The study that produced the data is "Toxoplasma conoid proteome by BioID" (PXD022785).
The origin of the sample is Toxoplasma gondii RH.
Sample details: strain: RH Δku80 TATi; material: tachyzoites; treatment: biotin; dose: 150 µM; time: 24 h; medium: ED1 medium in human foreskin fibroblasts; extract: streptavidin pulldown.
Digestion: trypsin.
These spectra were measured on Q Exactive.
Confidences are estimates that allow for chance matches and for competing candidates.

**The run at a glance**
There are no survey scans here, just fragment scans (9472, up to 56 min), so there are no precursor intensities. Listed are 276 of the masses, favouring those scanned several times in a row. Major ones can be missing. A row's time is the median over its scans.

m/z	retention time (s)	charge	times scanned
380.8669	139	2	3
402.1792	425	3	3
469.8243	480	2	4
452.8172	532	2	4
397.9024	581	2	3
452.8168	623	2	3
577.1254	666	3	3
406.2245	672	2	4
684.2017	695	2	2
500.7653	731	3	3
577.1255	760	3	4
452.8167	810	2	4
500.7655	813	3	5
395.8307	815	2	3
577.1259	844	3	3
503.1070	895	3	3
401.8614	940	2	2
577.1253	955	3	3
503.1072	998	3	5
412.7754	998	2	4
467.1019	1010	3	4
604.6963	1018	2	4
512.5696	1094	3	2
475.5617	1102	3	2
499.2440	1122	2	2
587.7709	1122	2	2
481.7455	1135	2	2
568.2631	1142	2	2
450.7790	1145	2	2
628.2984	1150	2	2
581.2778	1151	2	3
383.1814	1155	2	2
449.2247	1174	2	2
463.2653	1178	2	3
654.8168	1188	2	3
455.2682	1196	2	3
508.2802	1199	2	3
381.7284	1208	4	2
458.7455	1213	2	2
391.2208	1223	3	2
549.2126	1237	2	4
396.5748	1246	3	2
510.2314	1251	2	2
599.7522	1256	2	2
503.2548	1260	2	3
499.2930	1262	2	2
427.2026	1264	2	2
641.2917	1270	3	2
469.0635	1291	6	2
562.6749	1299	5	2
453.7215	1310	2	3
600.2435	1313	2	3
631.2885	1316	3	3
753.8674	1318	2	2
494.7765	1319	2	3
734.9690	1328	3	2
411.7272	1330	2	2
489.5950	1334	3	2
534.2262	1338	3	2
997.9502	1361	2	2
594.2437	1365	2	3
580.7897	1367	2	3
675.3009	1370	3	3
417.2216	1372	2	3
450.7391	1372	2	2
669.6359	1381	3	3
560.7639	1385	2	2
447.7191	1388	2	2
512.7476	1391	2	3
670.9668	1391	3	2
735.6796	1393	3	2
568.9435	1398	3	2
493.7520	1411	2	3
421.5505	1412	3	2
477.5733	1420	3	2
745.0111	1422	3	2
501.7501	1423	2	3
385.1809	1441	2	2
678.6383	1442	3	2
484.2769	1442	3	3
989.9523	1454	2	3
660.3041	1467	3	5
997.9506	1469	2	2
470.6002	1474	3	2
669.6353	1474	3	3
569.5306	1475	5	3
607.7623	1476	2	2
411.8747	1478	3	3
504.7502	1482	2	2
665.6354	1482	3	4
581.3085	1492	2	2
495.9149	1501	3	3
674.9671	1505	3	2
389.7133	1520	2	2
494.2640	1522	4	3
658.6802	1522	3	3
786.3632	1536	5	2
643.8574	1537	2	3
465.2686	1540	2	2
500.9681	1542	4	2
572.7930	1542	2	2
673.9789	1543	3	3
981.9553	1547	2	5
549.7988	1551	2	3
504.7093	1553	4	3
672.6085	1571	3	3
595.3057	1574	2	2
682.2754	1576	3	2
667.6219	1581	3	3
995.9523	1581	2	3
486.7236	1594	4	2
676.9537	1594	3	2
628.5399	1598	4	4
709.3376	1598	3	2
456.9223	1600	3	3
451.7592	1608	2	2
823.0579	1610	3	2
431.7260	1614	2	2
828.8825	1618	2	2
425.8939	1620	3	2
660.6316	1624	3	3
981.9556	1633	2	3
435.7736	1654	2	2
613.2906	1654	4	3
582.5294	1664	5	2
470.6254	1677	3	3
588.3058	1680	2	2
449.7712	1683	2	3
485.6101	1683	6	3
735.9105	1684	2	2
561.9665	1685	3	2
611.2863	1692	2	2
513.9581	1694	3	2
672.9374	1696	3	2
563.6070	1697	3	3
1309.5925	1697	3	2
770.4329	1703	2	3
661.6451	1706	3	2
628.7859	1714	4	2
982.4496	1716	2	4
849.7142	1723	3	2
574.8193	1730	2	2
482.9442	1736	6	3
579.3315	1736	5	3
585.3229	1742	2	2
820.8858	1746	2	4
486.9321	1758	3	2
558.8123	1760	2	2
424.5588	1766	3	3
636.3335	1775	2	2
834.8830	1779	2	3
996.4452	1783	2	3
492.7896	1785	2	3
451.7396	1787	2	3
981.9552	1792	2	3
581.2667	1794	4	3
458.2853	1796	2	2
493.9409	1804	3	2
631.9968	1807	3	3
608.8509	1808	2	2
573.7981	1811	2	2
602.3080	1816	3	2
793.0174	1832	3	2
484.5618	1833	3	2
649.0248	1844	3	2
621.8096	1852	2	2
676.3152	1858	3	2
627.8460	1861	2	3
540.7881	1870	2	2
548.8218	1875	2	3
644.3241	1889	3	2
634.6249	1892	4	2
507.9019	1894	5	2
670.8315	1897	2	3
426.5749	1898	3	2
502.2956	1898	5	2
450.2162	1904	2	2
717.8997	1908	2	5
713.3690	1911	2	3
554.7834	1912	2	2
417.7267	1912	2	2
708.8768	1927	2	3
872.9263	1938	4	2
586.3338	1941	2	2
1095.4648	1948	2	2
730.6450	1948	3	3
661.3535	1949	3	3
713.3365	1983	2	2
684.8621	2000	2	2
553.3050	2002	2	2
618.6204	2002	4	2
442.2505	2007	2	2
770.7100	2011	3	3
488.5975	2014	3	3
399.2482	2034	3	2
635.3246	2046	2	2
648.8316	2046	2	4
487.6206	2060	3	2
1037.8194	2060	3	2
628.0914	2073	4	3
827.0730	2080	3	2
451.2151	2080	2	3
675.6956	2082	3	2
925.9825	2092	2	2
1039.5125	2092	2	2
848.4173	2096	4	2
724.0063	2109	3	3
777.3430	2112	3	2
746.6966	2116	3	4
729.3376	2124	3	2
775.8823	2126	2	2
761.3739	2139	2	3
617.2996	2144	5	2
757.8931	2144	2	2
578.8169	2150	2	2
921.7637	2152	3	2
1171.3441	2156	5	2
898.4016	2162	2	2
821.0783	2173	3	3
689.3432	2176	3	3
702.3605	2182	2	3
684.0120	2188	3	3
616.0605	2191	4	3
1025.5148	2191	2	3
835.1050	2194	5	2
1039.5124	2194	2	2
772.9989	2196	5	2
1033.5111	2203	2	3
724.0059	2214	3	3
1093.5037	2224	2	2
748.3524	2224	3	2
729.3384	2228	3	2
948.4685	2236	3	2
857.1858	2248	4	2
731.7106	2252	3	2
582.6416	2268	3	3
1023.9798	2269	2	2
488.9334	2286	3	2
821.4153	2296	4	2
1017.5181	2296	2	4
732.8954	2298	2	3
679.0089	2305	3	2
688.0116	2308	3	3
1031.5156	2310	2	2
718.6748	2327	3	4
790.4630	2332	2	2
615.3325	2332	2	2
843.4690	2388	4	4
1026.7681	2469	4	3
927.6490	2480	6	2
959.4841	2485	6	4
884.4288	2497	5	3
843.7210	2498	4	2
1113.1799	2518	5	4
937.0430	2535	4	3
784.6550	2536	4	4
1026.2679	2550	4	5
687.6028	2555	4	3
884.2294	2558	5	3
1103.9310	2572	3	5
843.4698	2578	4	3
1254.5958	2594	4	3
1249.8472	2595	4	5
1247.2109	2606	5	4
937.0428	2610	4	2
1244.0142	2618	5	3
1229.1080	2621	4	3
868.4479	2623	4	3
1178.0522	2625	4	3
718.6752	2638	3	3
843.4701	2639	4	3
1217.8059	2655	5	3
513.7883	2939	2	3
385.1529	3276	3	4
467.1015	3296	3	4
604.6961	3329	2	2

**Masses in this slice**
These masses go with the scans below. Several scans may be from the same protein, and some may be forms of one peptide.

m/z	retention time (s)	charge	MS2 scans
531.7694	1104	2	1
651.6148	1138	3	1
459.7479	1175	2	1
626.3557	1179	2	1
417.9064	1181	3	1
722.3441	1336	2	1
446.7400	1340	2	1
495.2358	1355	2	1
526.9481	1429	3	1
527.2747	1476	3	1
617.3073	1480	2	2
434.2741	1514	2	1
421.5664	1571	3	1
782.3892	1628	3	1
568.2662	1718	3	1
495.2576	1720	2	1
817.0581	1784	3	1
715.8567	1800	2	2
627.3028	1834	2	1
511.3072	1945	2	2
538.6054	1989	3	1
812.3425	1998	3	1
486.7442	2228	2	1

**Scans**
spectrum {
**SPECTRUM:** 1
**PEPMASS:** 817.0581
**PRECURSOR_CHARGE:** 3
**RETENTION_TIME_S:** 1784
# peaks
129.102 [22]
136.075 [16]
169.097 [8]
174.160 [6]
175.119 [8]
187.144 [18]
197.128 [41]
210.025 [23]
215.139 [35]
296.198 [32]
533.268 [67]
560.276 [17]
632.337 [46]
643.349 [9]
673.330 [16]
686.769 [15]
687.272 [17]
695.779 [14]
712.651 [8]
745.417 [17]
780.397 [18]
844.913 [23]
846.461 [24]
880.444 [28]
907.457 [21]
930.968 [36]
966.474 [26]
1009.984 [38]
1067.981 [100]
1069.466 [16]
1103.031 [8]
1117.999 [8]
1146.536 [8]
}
Likeliest peptide: unassigned

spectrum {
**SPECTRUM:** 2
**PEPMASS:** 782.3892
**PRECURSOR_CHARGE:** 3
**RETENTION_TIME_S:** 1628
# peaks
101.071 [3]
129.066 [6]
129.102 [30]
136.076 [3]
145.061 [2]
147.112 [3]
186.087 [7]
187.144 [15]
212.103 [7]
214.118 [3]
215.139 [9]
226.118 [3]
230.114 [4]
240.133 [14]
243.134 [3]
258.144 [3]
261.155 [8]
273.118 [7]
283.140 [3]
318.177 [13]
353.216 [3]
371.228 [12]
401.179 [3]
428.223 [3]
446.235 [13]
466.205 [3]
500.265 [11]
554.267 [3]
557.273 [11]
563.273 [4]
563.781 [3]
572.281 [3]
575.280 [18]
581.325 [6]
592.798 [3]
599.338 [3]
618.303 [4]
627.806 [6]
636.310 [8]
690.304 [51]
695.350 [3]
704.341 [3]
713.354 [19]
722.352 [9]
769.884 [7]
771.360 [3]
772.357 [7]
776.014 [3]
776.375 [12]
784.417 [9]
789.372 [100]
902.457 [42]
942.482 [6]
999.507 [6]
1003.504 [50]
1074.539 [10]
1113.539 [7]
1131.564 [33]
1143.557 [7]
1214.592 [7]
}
Likeliest peptide: EKIEVNASAGSGAGATIVDEQGNK
Chance of being right: 99%
Ion assignments: {"y7": 789.372, "y6": 690.304, "y9": 1003.504, "y8": 902.457, "y11": 1131.564, "y1-H2O": 129.102, "b16-H2O++": 713.354, "y5": 575.280, "internal TI-CO": 187.144, "b2-H2O": 240.133, "y4": 446.235, "y3": 318.177, "p-H2O+++": 776.375, "b3": 371.228, "b4": 500.265, "y5-H2O": 557.273, "y10": 1074.539, "b16++": 722.352, "internal TI": 215.139, "b7": 784.417, "b14++": 636.310, "y2": 261.155, "b17-H2O++": 769.884, "internal NA": 186.087, "internal NAS": 273.118, "internal ASA-H2O": 212.103, "y11-H2O": 1113.539, "b13": 1214.592, "b12": 1143.557, "b10": 999.507, "b5-H2O": 581.325, "b9": 942.482, "b14-NH3++": 627.806, "internal AG": 129.066, "internal ASA": 230.114, "b12-H2O++": 563.273, "b12++": 572.281, "internal VN": 214.118, "b5": 599.338, "y7-H2O": 771.360, "y12-H2O++": 592.798, "y1": 147.112, "internal IE": 243.134, "b2": 258.144, "b3-H2O": 353.216, "imm. Q": 101.071, "y4-H2O": 428.223, "internal GS": 145.061}

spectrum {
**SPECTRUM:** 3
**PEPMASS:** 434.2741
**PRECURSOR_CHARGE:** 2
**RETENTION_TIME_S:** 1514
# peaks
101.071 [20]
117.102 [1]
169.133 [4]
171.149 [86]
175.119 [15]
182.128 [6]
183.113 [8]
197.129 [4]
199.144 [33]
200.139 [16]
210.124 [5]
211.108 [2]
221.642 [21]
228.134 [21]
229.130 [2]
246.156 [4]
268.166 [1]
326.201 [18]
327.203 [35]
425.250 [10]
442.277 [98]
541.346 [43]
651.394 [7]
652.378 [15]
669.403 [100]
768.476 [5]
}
Likeliest peptide: VVQVPVAR
Chance of being right: 99%
Ion assignments: {"y6": 669.403, "y4": 442.277, "a2": 171.149, "y5": 541.346, "b3": 327.203, "b2": 199.144, "internal VQ": 228.134, "y4++": 221.642, "imm. Q": 101.071, "internal VQ-CO": 200.139, "y6-NH3": 652.378, "y1": 175.119, "y4-NH3": 425.250, "y7": 768.476, "y2": 246.156, "internal VP": 197.129, "internal VP-CO": 169.133, "y2-NH3": 229.130, "internal PVA": 268.166}

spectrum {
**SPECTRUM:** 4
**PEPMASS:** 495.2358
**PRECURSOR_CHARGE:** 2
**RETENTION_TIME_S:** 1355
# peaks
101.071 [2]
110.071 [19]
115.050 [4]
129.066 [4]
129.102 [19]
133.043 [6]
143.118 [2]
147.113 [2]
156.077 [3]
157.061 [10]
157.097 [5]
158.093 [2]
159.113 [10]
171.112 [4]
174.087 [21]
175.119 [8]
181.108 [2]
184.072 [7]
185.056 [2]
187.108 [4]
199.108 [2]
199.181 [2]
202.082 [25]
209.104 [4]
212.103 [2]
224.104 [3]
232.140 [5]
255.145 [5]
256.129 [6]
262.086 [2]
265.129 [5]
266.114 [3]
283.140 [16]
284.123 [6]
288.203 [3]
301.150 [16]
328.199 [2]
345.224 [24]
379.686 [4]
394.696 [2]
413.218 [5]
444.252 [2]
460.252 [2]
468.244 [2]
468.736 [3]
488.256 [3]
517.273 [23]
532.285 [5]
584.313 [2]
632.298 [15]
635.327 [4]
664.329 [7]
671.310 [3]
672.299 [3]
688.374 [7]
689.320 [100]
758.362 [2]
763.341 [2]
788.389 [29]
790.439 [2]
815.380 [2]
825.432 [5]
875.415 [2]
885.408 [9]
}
Likeliest peptide: no reliable match

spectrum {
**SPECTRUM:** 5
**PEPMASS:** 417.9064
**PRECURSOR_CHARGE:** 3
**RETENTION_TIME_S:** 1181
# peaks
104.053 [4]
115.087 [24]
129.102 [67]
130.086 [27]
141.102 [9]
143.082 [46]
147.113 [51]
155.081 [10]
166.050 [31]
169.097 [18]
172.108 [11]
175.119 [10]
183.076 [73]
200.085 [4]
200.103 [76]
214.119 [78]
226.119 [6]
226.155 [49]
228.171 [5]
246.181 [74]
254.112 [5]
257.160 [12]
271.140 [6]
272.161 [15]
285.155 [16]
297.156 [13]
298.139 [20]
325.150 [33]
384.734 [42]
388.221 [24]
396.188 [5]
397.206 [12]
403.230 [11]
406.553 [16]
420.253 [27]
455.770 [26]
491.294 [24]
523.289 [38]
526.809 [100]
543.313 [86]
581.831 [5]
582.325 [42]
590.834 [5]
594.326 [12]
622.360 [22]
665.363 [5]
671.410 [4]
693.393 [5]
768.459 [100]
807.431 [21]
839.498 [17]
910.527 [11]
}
Likeliest peptide: AQAAAAPKPAEVK
Chance of being right: 99%
Ion assignments: {"y11++": 526.809, "y7": 768.459, "y5": 543.313, "internal AAA": 214.119, "b2": 200.103, "y2": 246.181, "b2-NH3": 183.076, "y1-H2O": 129.102, "y1": 147.113, "internal PK": 226.155, "internal AA": 143.082, "y12-NH3++": 582.325, "y7++": 384.734, "internal PKPAE": 523.289, "b4-NH3": 325.150, "y8++": 420.253, "y1-NH3": 130.086, "y9++": 455.770, "internal AA-CO": 115.087, "y10++": 491.294, "internal PKPAEV": 622.360, "internal PAE": 298.139, "internal AP": 169.097, "y8": 839.498, "internal AAAA": 285.155, "y5++": 272.161, "internal PAEV": 397.206, "a2": 172.108, "y9": 910.527, "internal AP-CO": 141.102, "b3": 271.140, "y12-H2O++": 581.831, "b5-NH3": 396.188, "y12++": 590.834, "y2-H2O": 228.171, "b3-NH3": 254.112, "y6": 671.410}

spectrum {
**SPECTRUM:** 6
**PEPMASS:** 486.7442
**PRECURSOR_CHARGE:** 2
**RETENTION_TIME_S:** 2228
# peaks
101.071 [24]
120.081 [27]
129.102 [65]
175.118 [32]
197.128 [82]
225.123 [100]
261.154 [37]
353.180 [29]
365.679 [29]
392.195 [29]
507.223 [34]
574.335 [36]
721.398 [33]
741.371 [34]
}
Likeliest peptide: [Gln->pyro-Glu]-QLQLDMGGK
Chance of being right: 99%
Ion assignments: {"b2": 225.123, "a2": 197.128, "y1-H2O": 129.102, "y3": 261.154, "y5": 507.223, "y4": 392.195, "y7-H2O++": 365.679, "b3": 353.180, "imm. Q": 101.071}

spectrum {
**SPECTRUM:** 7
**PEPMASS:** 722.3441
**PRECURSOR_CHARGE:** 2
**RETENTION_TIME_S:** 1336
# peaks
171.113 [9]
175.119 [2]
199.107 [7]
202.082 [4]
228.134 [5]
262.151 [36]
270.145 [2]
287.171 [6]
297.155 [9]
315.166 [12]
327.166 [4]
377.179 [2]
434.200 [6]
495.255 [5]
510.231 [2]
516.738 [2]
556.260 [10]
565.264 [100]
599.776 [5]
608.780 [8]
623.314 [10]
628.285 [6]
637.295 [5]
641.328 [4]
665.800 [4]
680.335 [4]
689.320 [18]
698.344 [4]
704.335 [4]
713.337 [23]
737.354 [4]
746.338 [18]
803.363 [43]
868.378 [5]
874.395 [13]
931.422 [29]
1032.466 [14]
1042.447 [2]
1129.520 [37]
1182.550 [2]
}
Likeliest peptide: LGGSPTGAGGPGTGDSR
Chance of being right: 99%
Ion assignments: {"y13++": 565.264, "y9": 803.363, "y13": 1129.520, "y2": 262.151, "y11": 931.422, "p-H2O++": 713.337, "y8": 746.338, "y7": 689.320, "y12": 1032.466, "y10": 874.395, "b4": 315.166, "y13-H2O++": 556.260, "b8-H2O": 623.314, "b4-H2O": 297.155, "b2": 171.113, "y14++": 608.780, "internal PT": 199.107, "y4": 434.200, "y15-H2O++": 628.285, "a4": 287.171, "y15++": 637.295, "b3": 228.134, "b6-H2O": 495.255, "y14-H2O++": 599.776, "y16++": 665.800, "internal PTGA": 327.166, "b10-H2O": 737.354, "b8": 641.328, "b9-H2O": 680.335, "b9": 698.344, "internal GGS": 202.082, "y12++": 516.738, "y3": 377.179, "b15": 1182.550, "y1": 175.119}

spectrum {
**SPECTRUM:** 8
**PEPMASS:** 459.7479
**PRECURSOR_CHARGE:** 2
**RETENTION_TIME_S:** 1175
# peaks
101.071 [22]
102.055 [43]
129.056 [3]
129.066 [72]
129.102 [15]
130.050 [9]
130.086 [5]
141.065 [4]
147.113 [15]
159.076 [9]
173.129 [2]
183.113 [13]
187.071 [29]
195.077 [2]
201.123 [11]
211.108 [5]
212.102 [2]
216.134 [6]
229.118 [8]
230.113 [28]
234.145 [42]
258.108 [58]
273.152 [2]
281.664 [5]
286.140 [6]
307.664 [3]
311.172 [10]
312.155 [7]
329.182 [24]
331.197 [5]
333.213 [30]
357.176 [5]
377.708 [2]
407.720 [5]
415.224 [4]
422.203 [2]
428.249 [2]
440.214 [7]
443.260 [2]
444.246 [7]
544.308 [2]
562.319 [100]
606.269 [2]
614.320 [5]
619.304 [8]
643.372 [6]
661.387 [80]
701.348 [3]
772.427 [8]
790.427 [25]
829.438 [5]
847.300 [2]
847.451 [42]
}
Likeliest peptide: AGEVTQVSK
Chance of being right: 99%
Ion assignments: {"y5": 562.319, "y6": 661.387, "b2": 129.066, "b3": 258.108, "imm. E": 102.055, "y8": 847.451, "y2": 234.145, "y3": 333.213, "internal GE": 187.071, "a3": 230.113, "y7": 790.427, "a4": 329.182, "a2": 101.071, "y1": 147.113, "y1-H2O": 129.102, "internal VT-H2O": 183.113, "internal VT": 201.123, "internal GE-CO": 159.076, "y7-H2O": 772.427, "internal EV": 229.118, "y4-NH3": 444.246, "b5-H2O": 440.214, "y2-H2O": 216.134, "internal GEV": 286.140, "y6-H2O": 643.372, "internal EV-H2O": 211.108, "b4": 357.176, "y6++": 331.197, "y1-NH3": 130.086, "y8-H2O": 829.438, "y5++": 281.664, "y8-H2O++": 415.224, "y5-H2O": 544.308, "internal VTQV": 428.249, "y5-NH3++": 273.152, "internal VT-CO": 173.129, "y4-H2O": 443.260}

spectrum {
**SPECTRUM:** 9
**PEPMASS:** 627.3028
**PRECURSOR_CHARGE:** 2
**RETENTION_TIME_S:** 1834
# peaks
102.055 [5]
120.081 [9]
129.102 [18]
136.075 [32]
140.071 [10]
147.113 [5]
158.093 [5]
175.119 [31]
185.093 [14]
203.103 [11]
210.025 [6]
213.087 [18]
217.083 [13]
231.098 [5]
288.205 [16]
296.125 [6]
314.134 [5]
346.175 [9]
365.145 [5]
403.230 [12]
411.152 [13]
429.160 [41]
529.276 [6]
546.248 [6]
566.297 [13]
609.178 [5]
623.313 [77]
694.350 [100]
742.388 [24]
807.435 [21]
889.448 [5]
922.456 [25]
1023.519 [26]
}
Likeliest peptide: ETTDLAGYVER
Chance of being right: 99%
Ion assignments: {"y6": 694.350, "y5": 623.313, "b4-H2O": 429.160, "imm. Y": 136.075, "y1": 175.119, "y9": 1023.519, "y8": 922.456, "y7": 807.435, "b2-H2O": 213.087, "internal TD": 217.083, "y4": 566.297, "y3": 403.230, "a2": 203.103, "y1-NH3": 158.093, "b3-H2O": 314.134, "b2": 231.098, "a1": 102.055}

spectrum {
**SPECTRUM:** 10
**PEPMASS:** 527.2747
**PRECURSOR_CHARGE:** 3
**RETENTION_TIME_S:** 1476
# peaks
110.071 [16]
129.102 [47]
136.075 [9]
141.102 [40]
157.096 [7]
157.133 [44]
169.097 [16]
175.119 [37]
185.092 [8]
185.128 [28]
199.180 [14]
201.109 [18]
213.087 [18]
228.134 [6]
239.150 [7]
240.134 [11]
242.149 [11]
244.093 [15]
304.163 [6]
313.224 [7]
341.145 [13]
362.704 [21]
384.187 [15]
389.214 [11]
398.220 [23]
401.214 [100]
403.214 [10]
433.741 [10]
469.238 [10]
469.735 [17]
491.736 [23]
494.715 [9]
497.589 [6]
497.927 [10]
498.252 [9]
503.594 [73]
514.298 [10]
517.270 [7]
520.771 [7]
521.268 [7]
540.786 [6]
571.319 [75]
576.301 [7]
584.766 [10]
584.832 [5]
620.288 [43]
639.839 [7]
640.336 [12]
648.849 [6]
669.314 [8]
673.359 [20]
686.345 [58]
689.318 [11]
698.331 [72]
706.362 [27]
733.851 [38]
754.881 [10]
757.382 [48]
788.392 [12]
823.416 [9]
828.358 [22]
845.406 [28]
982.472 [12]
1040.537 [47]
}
Likeliest peptide: APDQKPSVAN[Deamidated]GLPER
Chance of being right: 99%
Ion assignments: {"y3": 401.214, "y5": 571.319, "y14+++": 503.594, "y6": 686.345, "y7": 757.382, "y10": 1040.537, "a2": 141.102, "y1": 175.119, "y13++": 706.362, "internal PD": 213.087, "y3++": 201.109, "b2": 169.097, "y3-NH3": 384.187, "internal DQ": 244.093, "internal PDQ": 341.145, "y12-NH3++": 640.336, "y14++": 754.881, "y4": 514.298, "internal PDQK": 469.238, "b8-H2O++": 403.214, "internal PS": 185.092, "y6-NH3": 669.314, "p-H2O+++": 521.268, "y12-H2O++": 639.839, "y11-NH3++": 576.301, "y10++": 520.771, "internal PS-CO": 157.096, "y2": 304.163, "y12++": 648.849}

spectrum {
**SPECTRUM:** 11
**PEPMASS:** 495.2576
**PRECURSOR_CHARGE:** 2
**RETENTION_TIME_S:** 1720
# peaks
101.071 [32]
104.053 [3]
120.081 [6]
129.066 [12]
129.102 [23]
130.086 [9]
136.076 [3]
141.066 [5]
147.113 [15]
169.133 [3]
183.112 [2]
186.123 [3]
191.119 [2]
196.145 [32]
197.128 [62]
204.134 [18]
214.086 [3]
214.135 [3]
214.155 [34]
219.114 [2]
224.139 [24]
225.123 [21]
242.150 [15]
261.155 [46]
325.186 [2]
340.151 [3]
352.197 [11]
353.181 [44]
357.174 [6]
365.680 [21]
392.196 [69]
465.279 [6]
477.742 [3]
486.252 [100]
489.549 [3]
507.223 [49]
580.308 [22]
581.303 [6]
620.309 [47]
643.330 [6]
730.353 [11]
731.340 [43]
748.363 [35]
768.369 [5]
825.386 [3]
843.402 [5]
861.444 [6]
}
Compared with scan 6, the neutral mass is about 17.03 Da heavier. The peaks in common include scan 6's y3, y4 and y5. Shifted by that mass: scan 6's b2 to 242.150.
Likeliest peptide: QLQLDMGGK
Chance of being right: 99%
Ion assignments: {"p-H2O++": 486.252, "y4": 392.196, "y5": 507.223, "y6": 620.309, "y3": 261.155, "b3-NH3": 353.181, "y7-NH3": 731.340, "y7": 748.363, "a2": 214.155, "a1": 101.071, "b2-H2O": 224.139, "y1-H2O": 129.102, "b5-H2O": 580.308, "y7-H2O++": 365.680, "b2-NH3": 225.123, "y2": 204.134, "b2": 242.150, "y1": 147.113, "y7-H2O": 730.353, "b3-H2O": 352.197, "y1-NH3": 130.086, "b4-H2O": 465.279, "y8": 861.444, "internal QLD": 357.174, "b7-H2O": 768.369, "b8": 843.402, "y2-H2O": 186.123, "imm. M": 104.053, "b8-H2O": 825.386}

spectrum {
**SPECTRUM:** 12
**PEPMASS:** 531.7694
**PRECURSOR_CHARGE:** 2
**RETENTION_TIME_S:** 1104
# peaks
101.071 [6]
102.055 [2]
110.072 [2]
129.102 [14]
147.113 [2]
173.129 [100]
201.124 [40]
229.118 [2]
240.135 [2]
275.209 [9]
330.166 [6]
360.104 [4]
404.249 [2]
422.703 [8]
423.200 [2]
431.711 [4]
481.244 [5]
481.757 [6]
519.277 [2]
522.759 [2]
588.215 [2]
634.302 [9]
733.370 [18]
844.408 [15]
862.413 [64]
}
Likeliest peptide: TVEVDDEKK
Chance of being right: 99%
Ion assignments: {"a2": 173.129, "y7": 862.413, "b2": 201.124, "y6": 733.370, "y7-H2O": 844.408, "y1-H2O": 129.102, "y5": 634.302, "y2": 275.209, "y7-H2O++": 422.703, "b3": 330.166, "y8++": 481.244, "y7++": 431.711, "internal DDE": 360.104, "internal VE": 229.118, "y4": 519.277, "p-H2O++": 522.759, "y1": 147.113, "y3": 404.249, "y7-NH3++": 423.200, "imm. E": 102.055}

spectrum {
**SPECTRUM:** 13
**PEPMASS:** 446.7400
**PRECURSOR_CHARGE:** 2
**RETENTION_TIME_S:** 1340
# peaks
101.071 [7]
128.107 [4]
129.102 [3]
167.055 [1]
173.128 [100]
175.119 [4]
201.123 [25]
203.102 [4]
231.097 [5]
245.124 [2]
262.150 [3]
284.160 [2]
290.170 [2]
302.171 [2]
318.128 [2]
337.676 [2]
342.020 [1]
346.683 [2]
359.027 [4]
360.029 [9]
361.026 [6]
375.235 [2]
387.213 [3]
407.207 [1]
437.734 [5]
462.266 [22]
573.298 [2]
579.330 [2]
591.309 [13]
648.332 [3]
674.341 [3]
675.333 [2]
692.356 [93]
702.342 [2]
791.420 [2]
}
Likeliest peptide: TVTESLSR
Chance of being right: 99%
Ion assignments: {"a2": 173.128, "y6": 692.356, "b2": 201.123, "y4": 462.266, "y5": 591.309, "internal TE": 231.097, "p-H2O++": 437.734, "y1": 175.119, "internal TE-CO": 203.102, "y7-H2O++": 387.213, "y6-H2O": 674.341, "y2": 262.150, "y2-NH3": 245.124, "y6-H2O++": 337.676, "y6-NH3": 675.333, "y7": 791.420, "y5-H2O": 573.298, "y3": 375.235, "internal TES": 318.128, "b3": 302.171, "y6++": 346.683, "b3-H2O": 284.160}

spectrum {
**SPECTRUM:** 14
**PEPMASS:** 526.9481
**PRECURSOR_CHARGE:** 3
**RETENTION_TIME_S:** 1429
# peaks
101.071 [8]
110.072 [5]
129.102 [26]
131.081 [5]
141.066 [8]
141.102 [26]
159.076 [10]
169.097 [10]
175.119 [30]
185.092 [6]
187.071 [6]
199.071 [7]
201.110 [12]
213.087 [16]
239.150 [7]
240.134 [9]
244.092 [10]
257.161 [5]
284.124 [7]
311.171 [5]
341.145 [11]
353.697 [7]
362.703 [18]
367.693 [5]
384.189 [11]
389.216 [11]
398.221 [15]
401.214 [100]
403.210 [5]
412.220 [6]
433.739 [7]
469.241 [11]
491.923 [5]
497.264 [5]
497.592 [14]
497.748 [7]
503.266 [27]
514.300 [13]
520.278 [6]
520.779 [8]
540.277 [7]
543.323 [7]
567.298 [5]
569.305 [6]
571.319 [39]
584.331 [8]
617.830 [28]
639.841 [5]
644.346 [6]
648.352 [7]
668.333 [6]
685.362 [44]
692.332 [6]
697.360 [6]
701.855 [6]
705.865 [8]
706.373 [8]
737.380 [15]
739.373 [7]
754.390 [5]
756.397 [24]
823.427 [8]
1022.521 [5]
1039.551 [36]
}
Relative to scan 10, this peptide measures about 0.98 Da lighter. Shared peaks include that scan's b2, y1, y3, y3++, y4 and y5. Shifted by that mass, divided by the ion's charge: that scan's y6 to 685.362, y7 to 756.397, y10 to 1039.551, y10++ to 520.278, y12++ to 648.352.
Likeliest peptide: APDQKPSVANGLPER
Chance of being right: 99%
Ion assignments: {"y3": 401.214, "y6": 685.362, "y5": 571.319, "y10": 1039.551, "y1": 175.119, "y14+++": 503.266, "a2": 141.102, "y7": 756.397, "internal PD": 213.087, "y4": 514.300, "y3++": 201.110, "y3-NH3": 384.189, "internal PDQ": 341.145, "internal PDQK": 469.241, "internal DQ": 244.092, "b2": 169.097, "y11++": 584.331, "b8": 823.427, "y13++ isotope": 706.373, "y13++": 705.865, "imm. Q": 101.071, "b3": 284.124, "b5": 540.277, "y7-NH3": 739.373, "y12++": 648.352, "y6-NH3": 668.333, "internal PS": 185.092, "b8++": 412.220, "y13-NH3++": 697.360, "y10++": 520.278, "y4-NH3": 497.264, "y12-NH3++": 639.841, "y10-NH3": 1022.521, "y14++": 754.390, "internal QK": 257.161, "b8-H2O++": 403.210}

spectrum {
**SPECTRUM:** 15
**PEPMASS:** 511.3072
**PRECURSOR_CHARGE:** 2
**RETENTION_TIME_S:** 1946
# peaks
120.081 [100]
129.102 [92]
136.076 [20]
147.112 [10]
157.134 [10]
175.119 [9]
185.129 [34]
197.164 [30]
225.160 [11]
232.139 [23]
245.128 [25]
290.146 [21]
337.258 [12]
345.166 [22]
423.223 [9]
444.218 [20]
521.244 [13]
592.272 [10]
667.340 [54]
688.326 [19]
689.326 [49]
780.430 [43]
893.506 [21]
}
Likeliest peptide: KLLPFFEK
Chance of being right: 99%
Ion assignments: {"imm. F": 120.081, "y1-H2O": 129.102, "y5": 667.340, "y6": 780.430, "y7": 893.506, "b3-H2O": 337.258, "b2-NH3": 225.160, "y1": 147.112, "y3": 423.223}

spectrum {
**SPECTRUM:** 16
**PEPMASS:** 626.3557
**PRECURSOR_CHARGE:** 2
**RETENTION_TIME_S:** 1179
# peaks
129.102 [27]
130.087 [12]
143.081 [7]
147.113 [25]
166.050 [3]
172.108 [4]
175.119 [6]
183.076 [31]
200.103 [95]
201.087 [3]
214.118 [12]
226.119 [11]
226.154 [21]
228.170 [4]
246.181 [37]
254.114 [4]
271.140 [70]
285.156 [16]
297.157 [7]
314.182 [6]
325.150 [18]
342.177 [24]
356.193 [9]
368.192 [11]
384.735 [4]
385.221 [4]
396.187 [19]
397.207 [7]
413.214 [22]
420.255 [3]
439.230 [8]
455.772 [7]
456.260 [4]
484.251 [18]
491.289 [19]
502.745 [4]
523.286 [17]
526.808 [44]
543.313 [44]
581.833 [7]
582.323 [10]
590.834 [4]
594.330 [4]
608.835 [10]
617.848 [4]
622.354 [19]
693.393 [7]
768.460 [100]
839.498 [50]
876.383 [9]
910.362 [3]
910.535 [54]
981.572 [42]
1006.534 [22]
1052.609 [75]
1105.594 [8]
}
Same neutral mass as scan 5, at another charge and at about the same time. Shared peaks include that scan's y7++, y8, y8++, y9, y9++, y10++, y11++ and y12++.
Likeliest peptide: AQAAAAPKPAEVK
Chance of being right: 99%
Ion assignments: {"y7": 768.460, "b2": 200.103, "y11": 1052.609, "b3": 271.140, "y9": 910.535, "y8": 839.498, "y11++": 526.808, "y5": 543.313, "y10": 981.572, "y2": 246.181, "b2-NH3": 183.076, "y1-H2O": 129.102, "y1": 147.113, "b4": 342.177, "b5": 413.214, "b11": 1006.534, "internal PK": 226.154, "y10++": 491.289, "internal PKPAEV": 622.354, "b5-NH3": 396.187, "b4-NH3": 325.150, "b6": 484.251, "internal PKPAE": 523.286, "internal AAAA": 285.156, "y1-NH3": 130.087, "internal AAA": 214.118, "y12-NH3++": 582.323, "b12": 1105.594, "y9++": 455.772, "internal PAEV": 397.207, "y12-H2O++": 581.833, "internal AA": 143.081, "a4": 314.182, "y2-H2O": 228.170, "b3-NH3": 254.114, "p-NH3++": 617.848, "a2": 172.108, "y12++": 590.834, "a5": 385.221, "y7++": 384.735, "a6": 456.260, "internal AE": 201.087, "y8++": 420.255}

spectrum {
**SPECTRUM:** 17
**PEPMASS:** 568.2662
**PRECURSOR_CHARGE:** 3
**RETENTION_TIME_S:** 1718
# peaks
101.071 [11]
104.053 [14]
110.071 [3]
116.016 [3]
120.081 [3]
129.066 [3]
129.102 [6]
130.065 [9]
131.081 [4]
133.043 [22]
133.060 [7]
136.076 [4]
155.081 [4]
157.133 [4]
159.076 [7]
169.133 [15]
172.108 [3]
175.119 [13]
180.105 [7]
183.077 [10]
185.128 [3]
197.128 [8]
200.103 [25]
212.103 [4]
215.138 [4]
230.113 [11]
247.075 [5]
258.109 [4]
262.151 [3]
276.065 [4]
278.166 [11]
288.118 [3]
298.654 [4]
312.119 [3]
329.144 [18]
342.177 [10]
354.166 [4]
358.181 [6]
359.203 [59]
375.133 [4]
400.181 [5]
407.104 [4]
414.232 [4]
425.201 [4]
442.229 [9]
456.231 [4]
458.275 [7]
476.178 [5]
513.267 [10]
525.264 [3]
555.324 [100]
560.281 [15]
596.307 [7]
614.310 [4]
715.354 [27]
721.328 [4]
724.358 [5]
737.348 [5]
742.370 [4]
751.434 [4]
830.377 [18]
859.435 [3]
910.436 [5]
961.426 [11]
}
Likeliest peptide: AQELATQMDC[Carbamidomethyl]PVPSR
Chance of being right: 99%
Ion assignments: {"y5": 555.324, "y3": 359.203, "y6": 715.354, "b2": 200.103, "imm. C(cam)": 133.043, "y7": 830.377, "b3": 329.144, "internal PV-CO": 169.133, "imm. M": 104.053, "y1": 175.119, "internal TQ": 230.113, "imm. Q": 101.071, "y8": 961.426, "y5++": 278.166, "b5": 513.267, "y3-NH3": 342.177, "b2-NH3": 183.077, "b4": 442.229, "internal PV": 197.128, "y4": 458.275, "b6-H2O": 596.307, "y3++": 180.105, "y6++": 358.181, "internal MD": 247.075, "internal TQMD": 476.178, "b7-H2O": 724.358, "b6": 614.310, "b7": 742.370, "internal QMD": 375.133, "internal DC[Carbamidomethyl]": 276.065, "internal TQ-H2O": 212.103, "b4-NH3": 425.201, "a4": 414.232, "internal QE": 258.109, "internal MDC[Carbamidomethyl]": 407.104, "internal LA-CO": 157.133, "internal LA": 185.128, "b3-NH3": 312.119, "y2": 262.151, "a2": 172.108}

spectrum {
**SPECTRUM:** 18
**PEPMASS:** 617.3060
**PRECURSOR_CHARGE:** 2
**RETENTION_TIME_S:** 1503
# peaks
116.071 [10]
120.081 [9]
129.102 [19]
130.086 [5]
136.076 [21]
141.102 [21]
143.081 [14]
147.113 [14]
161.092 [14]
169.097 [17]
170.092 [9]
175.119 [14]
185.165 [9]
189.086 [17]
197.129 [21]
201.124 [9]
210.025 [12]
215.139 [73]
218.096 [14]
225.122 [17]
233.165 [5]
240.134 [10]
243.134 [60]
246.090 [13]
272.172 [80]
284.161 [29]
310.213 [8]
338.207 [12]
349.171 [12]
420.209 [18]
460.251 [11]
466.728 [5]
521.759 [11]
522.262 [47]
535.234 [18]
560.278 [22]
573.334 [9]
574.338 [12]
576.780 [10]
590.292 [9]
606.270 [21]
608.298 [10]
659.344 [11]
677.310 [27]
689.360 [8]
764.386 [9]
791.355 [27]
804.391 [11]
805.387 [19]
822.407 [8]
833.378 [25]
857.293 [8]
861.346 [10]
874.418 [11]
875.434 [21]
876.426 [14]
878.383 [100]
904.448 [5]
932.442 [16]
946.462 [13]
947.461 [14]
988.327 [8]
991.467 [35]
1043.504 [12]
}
Likeliest peptide: ELISNAADASDK
Chance of being right: 90%
Ion assignments: {"y9": 878.383, "a2": 215.139, "b2": 243.134, "y10": 991.467, "y7": 677.310, "y8": 791.355, "y6": 606.270, "y1-H2O": 129.102, "y4": 420.209, "y5": 535.234, "b2-H2O": 225.122, "y1": 147.113, "b3-H2O": 338.207, "y3": 349.171, "p-H2O++": 608.298, "y1-NH3": 130.086}

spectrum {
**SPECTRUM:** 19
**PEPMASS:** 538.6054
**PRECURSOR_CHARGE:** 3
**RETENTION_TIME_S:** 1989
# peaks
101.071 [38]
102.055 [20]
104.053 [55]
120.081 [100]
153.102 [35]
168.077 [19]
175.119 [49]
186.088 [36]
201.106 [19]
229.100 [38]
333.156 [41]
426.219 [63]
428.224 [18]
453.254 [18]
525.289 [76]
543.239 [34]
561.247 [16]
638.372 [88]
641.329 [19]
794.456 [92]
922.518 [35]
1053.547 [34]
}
Likeliest peptide: QGFPMMQGVLVNHR
Chance of being right: 99%
Ion assignments: {"imm. F": 120.081, "y7": 794.456, "y5": 638.372, "y4": 525.289, "y3": 426.219, "imm. M": 104.053, "y1": 175.119, "b3": 333.156, "internal PM": 229.100, "a1": 101.071, "b2": 186.088, "y8": 922.518, "b5-H2O": 543.239, "y9": 1053.547, "internal PM-CO": 201.106, "b2-H2O": 168.077, "y11++": 641.329, "y8-NH3++": 453.254, "b5": 561.247}

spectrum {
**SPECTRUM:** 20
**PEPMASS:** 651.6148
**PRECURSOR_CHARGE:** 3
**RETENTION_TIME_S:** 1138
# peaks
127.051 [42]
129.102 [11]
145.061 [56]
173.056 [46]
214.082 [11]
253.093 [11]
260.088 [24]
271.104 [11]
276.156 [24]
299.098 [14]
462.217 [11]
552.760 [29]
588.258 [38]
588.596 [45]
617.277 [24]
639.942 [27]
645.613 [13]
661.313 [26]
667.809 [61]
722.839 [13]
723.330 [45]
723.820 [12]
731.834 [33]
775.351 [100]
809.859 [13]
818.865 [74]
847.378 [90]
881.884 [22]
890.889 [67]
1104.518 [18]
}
Likeliest peptide: GDSGSSQTEGEEKAQGEEK
Chance of being right: 99%
Ion assignments: {"y14++": 775.351, "y16++": 847.378, "y15++": 818.865, "y17++": 890.889, "y12++": 667.809, "a2": 145.061, "b2": 173.056, "y13-NH3++": 723.330, "y13++": 731.834, "y10++": 552.760, "y6": 661.313, "b3": 260.088, "y2": 276.156, "y11++": 617.277, "y17-H2O++": 881.884, "y10": 1104.518, "b4-H2O": 299.098, "y13-H2O++": 722.839, "y15-H2O++": 809.859, "p-H2O+++": 645.613, "y1-H2O": 129.102, "y4": 462.217}

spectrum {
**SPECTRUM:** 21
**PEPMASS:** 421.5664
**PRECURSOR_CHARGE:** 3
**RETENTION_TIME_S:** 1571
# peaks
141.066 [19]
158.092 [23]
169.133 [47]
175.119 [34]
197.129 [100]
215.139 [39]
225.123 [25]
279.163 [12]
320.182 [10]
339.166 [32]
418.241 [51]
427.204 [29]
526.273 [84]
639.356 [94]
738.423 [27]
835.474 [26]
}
Likeliest peptide: ELNAPVIVHDR
Chance of being right: 99%
Ion assignments: {"internal PV": 197.129, "y5": 639.356, "y4": 526.273, "y7++": 418.241, "internal PV-CO": 169.133, "a2": 215.139, "y1": 175.119, "b3-H2O": 339.166, "y3": 427.204, "y6": 738.423, "y7": 835.474, "b2-H2O": 225.123, "y1-NH3": 158.092, "y5++": 320.182}

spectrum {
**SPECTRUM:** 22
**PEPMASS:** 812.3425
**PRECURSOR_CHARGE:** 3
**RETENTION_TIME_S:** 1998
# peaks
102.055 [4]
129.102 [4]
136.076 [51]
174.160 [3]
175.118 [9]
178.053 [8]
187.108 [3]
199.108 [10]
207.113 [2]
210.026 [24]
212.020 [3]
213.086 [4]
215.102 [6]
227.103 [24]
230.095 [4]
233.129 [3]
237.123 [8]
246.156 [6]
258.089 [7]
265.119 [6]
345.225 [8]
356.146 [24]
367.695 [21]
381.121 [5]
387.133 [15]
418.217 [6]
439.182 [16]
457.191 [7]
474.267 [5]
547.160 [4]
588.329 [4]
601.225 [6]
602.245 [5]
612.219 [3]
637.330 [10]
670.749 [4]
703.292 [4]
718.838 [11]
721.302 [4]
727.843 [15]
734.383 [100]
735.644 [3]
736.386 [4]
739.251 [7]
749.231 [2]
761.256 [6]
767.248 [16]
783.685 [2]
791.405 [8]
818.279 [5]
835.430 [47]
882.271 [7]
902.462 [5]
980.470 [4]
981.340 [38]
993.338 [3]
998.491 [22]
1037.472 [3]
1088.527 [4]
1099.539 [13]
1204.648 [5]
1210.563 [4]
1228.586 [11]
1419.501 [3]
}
Likeliest peptide: VDPC[Carbamidomethyl]EC[Carbamidomethyl]GYPEETYTPYEVAR
Chance of being right: 99%
Ion assignments: {"y6": 734.383, "imm. Y": 136.076, "y7": 835.430, "b8": 981.340, "internal PE": 227.103, "internal PEE": 356.146, "y8": 998.491, "y6++": 367.695, "internal PC[Carbamidomethyl]EC[Carbamidomethyl]GY": 767.248, "y12++": 727.843, "internal PC[Carbamidomethyl]E": 387.133, "y9": 1099.539, "y10": 1228.586, "y12-H2O++": 718.838, "internal TP": 199.108, "y5": 637.330, "y1": 175.118, "internal TY-CO": 237.123, "y3": 345.225, "internal PEET": 457.191, "internal PC[Carbamidomethyl]": 258.089, "b5": 601.225, "internal TY": 265.119, "y7++": 418.217, "y2": 246.156, "b6": 761.256, "b2": 215.102, "internal C[Carbamidomethyl]GY": 381.121, "b7": 818.279, "y4": 474.267, "y10-H2O": 1210.563, "internal PEETYT": 721.302, "internal DP": 213.086, "imm. E": 102.055, "internal PC[Carbamidomethyl]EC[Carbamidomethyl]": 547.160, "internal PC[Carbamidomethyl]-CO": 230.095, "a2": 187.108}

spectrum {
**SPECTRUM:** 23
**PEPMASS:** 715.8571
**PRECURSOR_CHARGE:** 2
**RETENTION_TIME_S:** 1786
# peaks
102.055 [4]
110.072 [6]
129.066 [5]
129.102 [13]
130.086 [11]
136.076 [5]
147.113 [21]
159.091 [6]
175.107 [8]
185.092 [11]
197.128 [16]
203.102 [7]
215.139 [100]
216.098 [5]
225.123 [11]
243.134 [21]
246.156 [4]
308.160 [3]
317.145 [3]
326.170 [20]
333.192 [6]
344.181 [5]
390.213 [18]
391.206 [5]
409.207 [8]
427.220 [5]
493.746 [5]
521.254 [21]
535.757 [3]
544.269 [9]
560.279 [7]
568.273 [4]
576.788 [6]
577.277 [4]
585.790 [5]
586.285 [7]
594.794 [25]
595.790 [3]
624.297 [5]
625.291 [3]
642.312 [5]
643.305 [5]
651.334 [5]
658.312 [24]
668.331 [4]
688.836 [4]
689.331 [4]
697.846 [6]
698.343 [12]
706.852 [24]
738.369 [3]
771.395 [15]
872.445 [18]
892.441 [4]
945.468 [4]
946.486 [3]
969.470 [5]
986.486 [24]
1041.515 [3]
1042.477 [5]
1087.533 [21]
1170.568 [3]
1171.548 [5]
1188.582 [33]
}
Likeliest peptide: EITTNTLHMGWK
Chance of being right: 99%
Ion assignments: {"a2": 215.139, "y10": 1188.582, "y10++": 594.794, "y5": 658.312, "p-H2O++": 706.852, "y8": 986.486, "y1": 147.113, "y4": 521.254, "y9": 1087.533, "b2": 243.134, "b3-H2O": 326.170, "y3": 390.213, "y7": 872.445, "y6": 771.395, "y1-H2O": 129.102, "y1-NH3": 130.086, "internal TT-H2O": 185.092, "b2-H2O": 225.123, "y9++": 544.269, "internal TT-CO": 175.107, "internal TT": 203.102, "y10-NH3++": 586.285, "imm. W": 159.091, "y2": 333.192, "imm. H": 110.072, "b6-H2O": 642.312, "y8++": 493.746, "b4-H2O": 427.220, "y10-H2O++": 585.790, "y10-NH3": 1171.548, "internal TN": 216.098, "b3": 344.181, "y11++": 651.334, "a1": 102.055, "y9-NH3++": 535.757, "y10-H2O": 1170.568, "internal TTN": 317.145}

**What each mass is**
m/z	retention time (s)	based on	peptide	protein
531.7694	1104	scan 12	TVEVDDEKK	40S ribosomal protein S6 (B9PVR5)
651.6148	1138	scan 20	GDSGSSQTEGEEKAQGEEK	Heat shock protein 90, putative (A0A0F7V7Z5)
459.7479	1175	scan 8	AGEVTQVSK	Alveolin domain containing intermediate filament IMC7 (B9PYT6)
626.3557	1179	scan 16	AQAAAAPKPAEVK	40S ribosomal protein S6 (B9PVR5)
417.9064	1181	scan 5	AQAAAAPKPAEVK	40S ribosomal protein S6 (B9PVR5)
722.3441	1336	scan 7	LGGSPTGAGGPGTGDSR	Heat shock protein 90, putative (A0A0F7V7Z5)
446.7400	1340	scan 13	TVTESLSR	Alveolin domain containing intermediate filament IMC7 (B9PYT6)
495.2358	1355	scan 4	unknown	-
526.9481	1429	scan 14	APDQKPSVANGLPER	Alveolin domain containing intermediate filament IMC7 (B9PYT6)
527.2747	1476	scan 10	APDQKPSVAN[Deamidated]GLPER	Alveolin domain containing intermediate filament IMC7 (B9PYT6)
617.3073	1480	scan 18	ELISNAADASDK	Heat shock protein 90, putative (A0A0F7V7Z5)
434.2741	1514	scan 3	VVQVPVAR	Alveolin domain containing intermediate filament IMC7 (B9PYT6)
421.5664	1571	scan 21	ELNAPVIVHDR	Photosensitized INA-labeled protein PHIL1 (A0A0F7V159)
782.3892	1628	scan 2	EKIEVNASAGSGAGATIVDEQGNK	Alveolin domain containing intermediate filament IMC7 (B9PYT6)
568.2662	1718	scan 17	AQELATQMDC[Carbamidomethyl]PVPSR	Alveolin domain containing intermediate filament IMC7 (B9PYT6)
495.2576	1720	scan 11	QLQLDMGGK	Alveolin domain containing intermediate filament IMC7 (B9PYT6)
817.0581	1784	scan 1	unknown	-
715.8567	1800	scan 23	EITTNTLHMGWK	Alveolin domain containing intermediate filament IMC7 (B9PYT6)
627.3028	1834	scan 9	ETTDLAGYVER	Heat shock protein 90, putative (A0A0F7V7Z5)
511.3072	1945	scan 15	KLLPFFEK	40S ribosomal protein S6 (B9PVR5)
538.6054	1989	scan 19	QGFPMMQGVLVNHR	40S ribosomal protein S6 (B9PVR5)
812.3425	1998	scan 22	VDPC[Carbamidomethyl]EC[Carbamidomethyl]GYPEETYTPYEVAR	Photosensitized INA-labeled protein PHIL1 (A0A0F7V159)
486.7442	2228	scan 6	[Gln->pyro-Glu]-QLQLDMGGK	Alveolin domain containing intermediate filament IMC7 (B9PYT6)

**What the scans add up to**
- Scans 2, 3, 6, 8, 10, 11, 13, 14, 17 and 23: 8 peptides of Alveolin domain containing intermediate filament IMC7 (BN1205_052950, B9PYT6). These scans cover residues 56-63, 68-79, 183-190, 212-220, 261-308 and 369-383 of its 429 residues.
- Scans 5, 12, 15, 16 and 19: 4 peptides of 40S ribosomal protein S6 (BN1205_008650, B9PVR5). These scans cover residues 15-30, 59-72 and 230-242 of its 256 residues.
- Scans 7, 9, 18 and 20: 4 peptides of Heat shock protein 90, putative (BN1205_094510, A0A0F7V7Z5). These scans cover residues 275-286, 451-469, 794-804 and 908-924 of its 1100 residues.
- Scans 21 and 22: 2 peptides of Photosensitized INA-labeled protein PHIL1 (BN1205_076060, A0A0F7V159). These scans cover residues 43-53 and 130-149 of its 165 residues.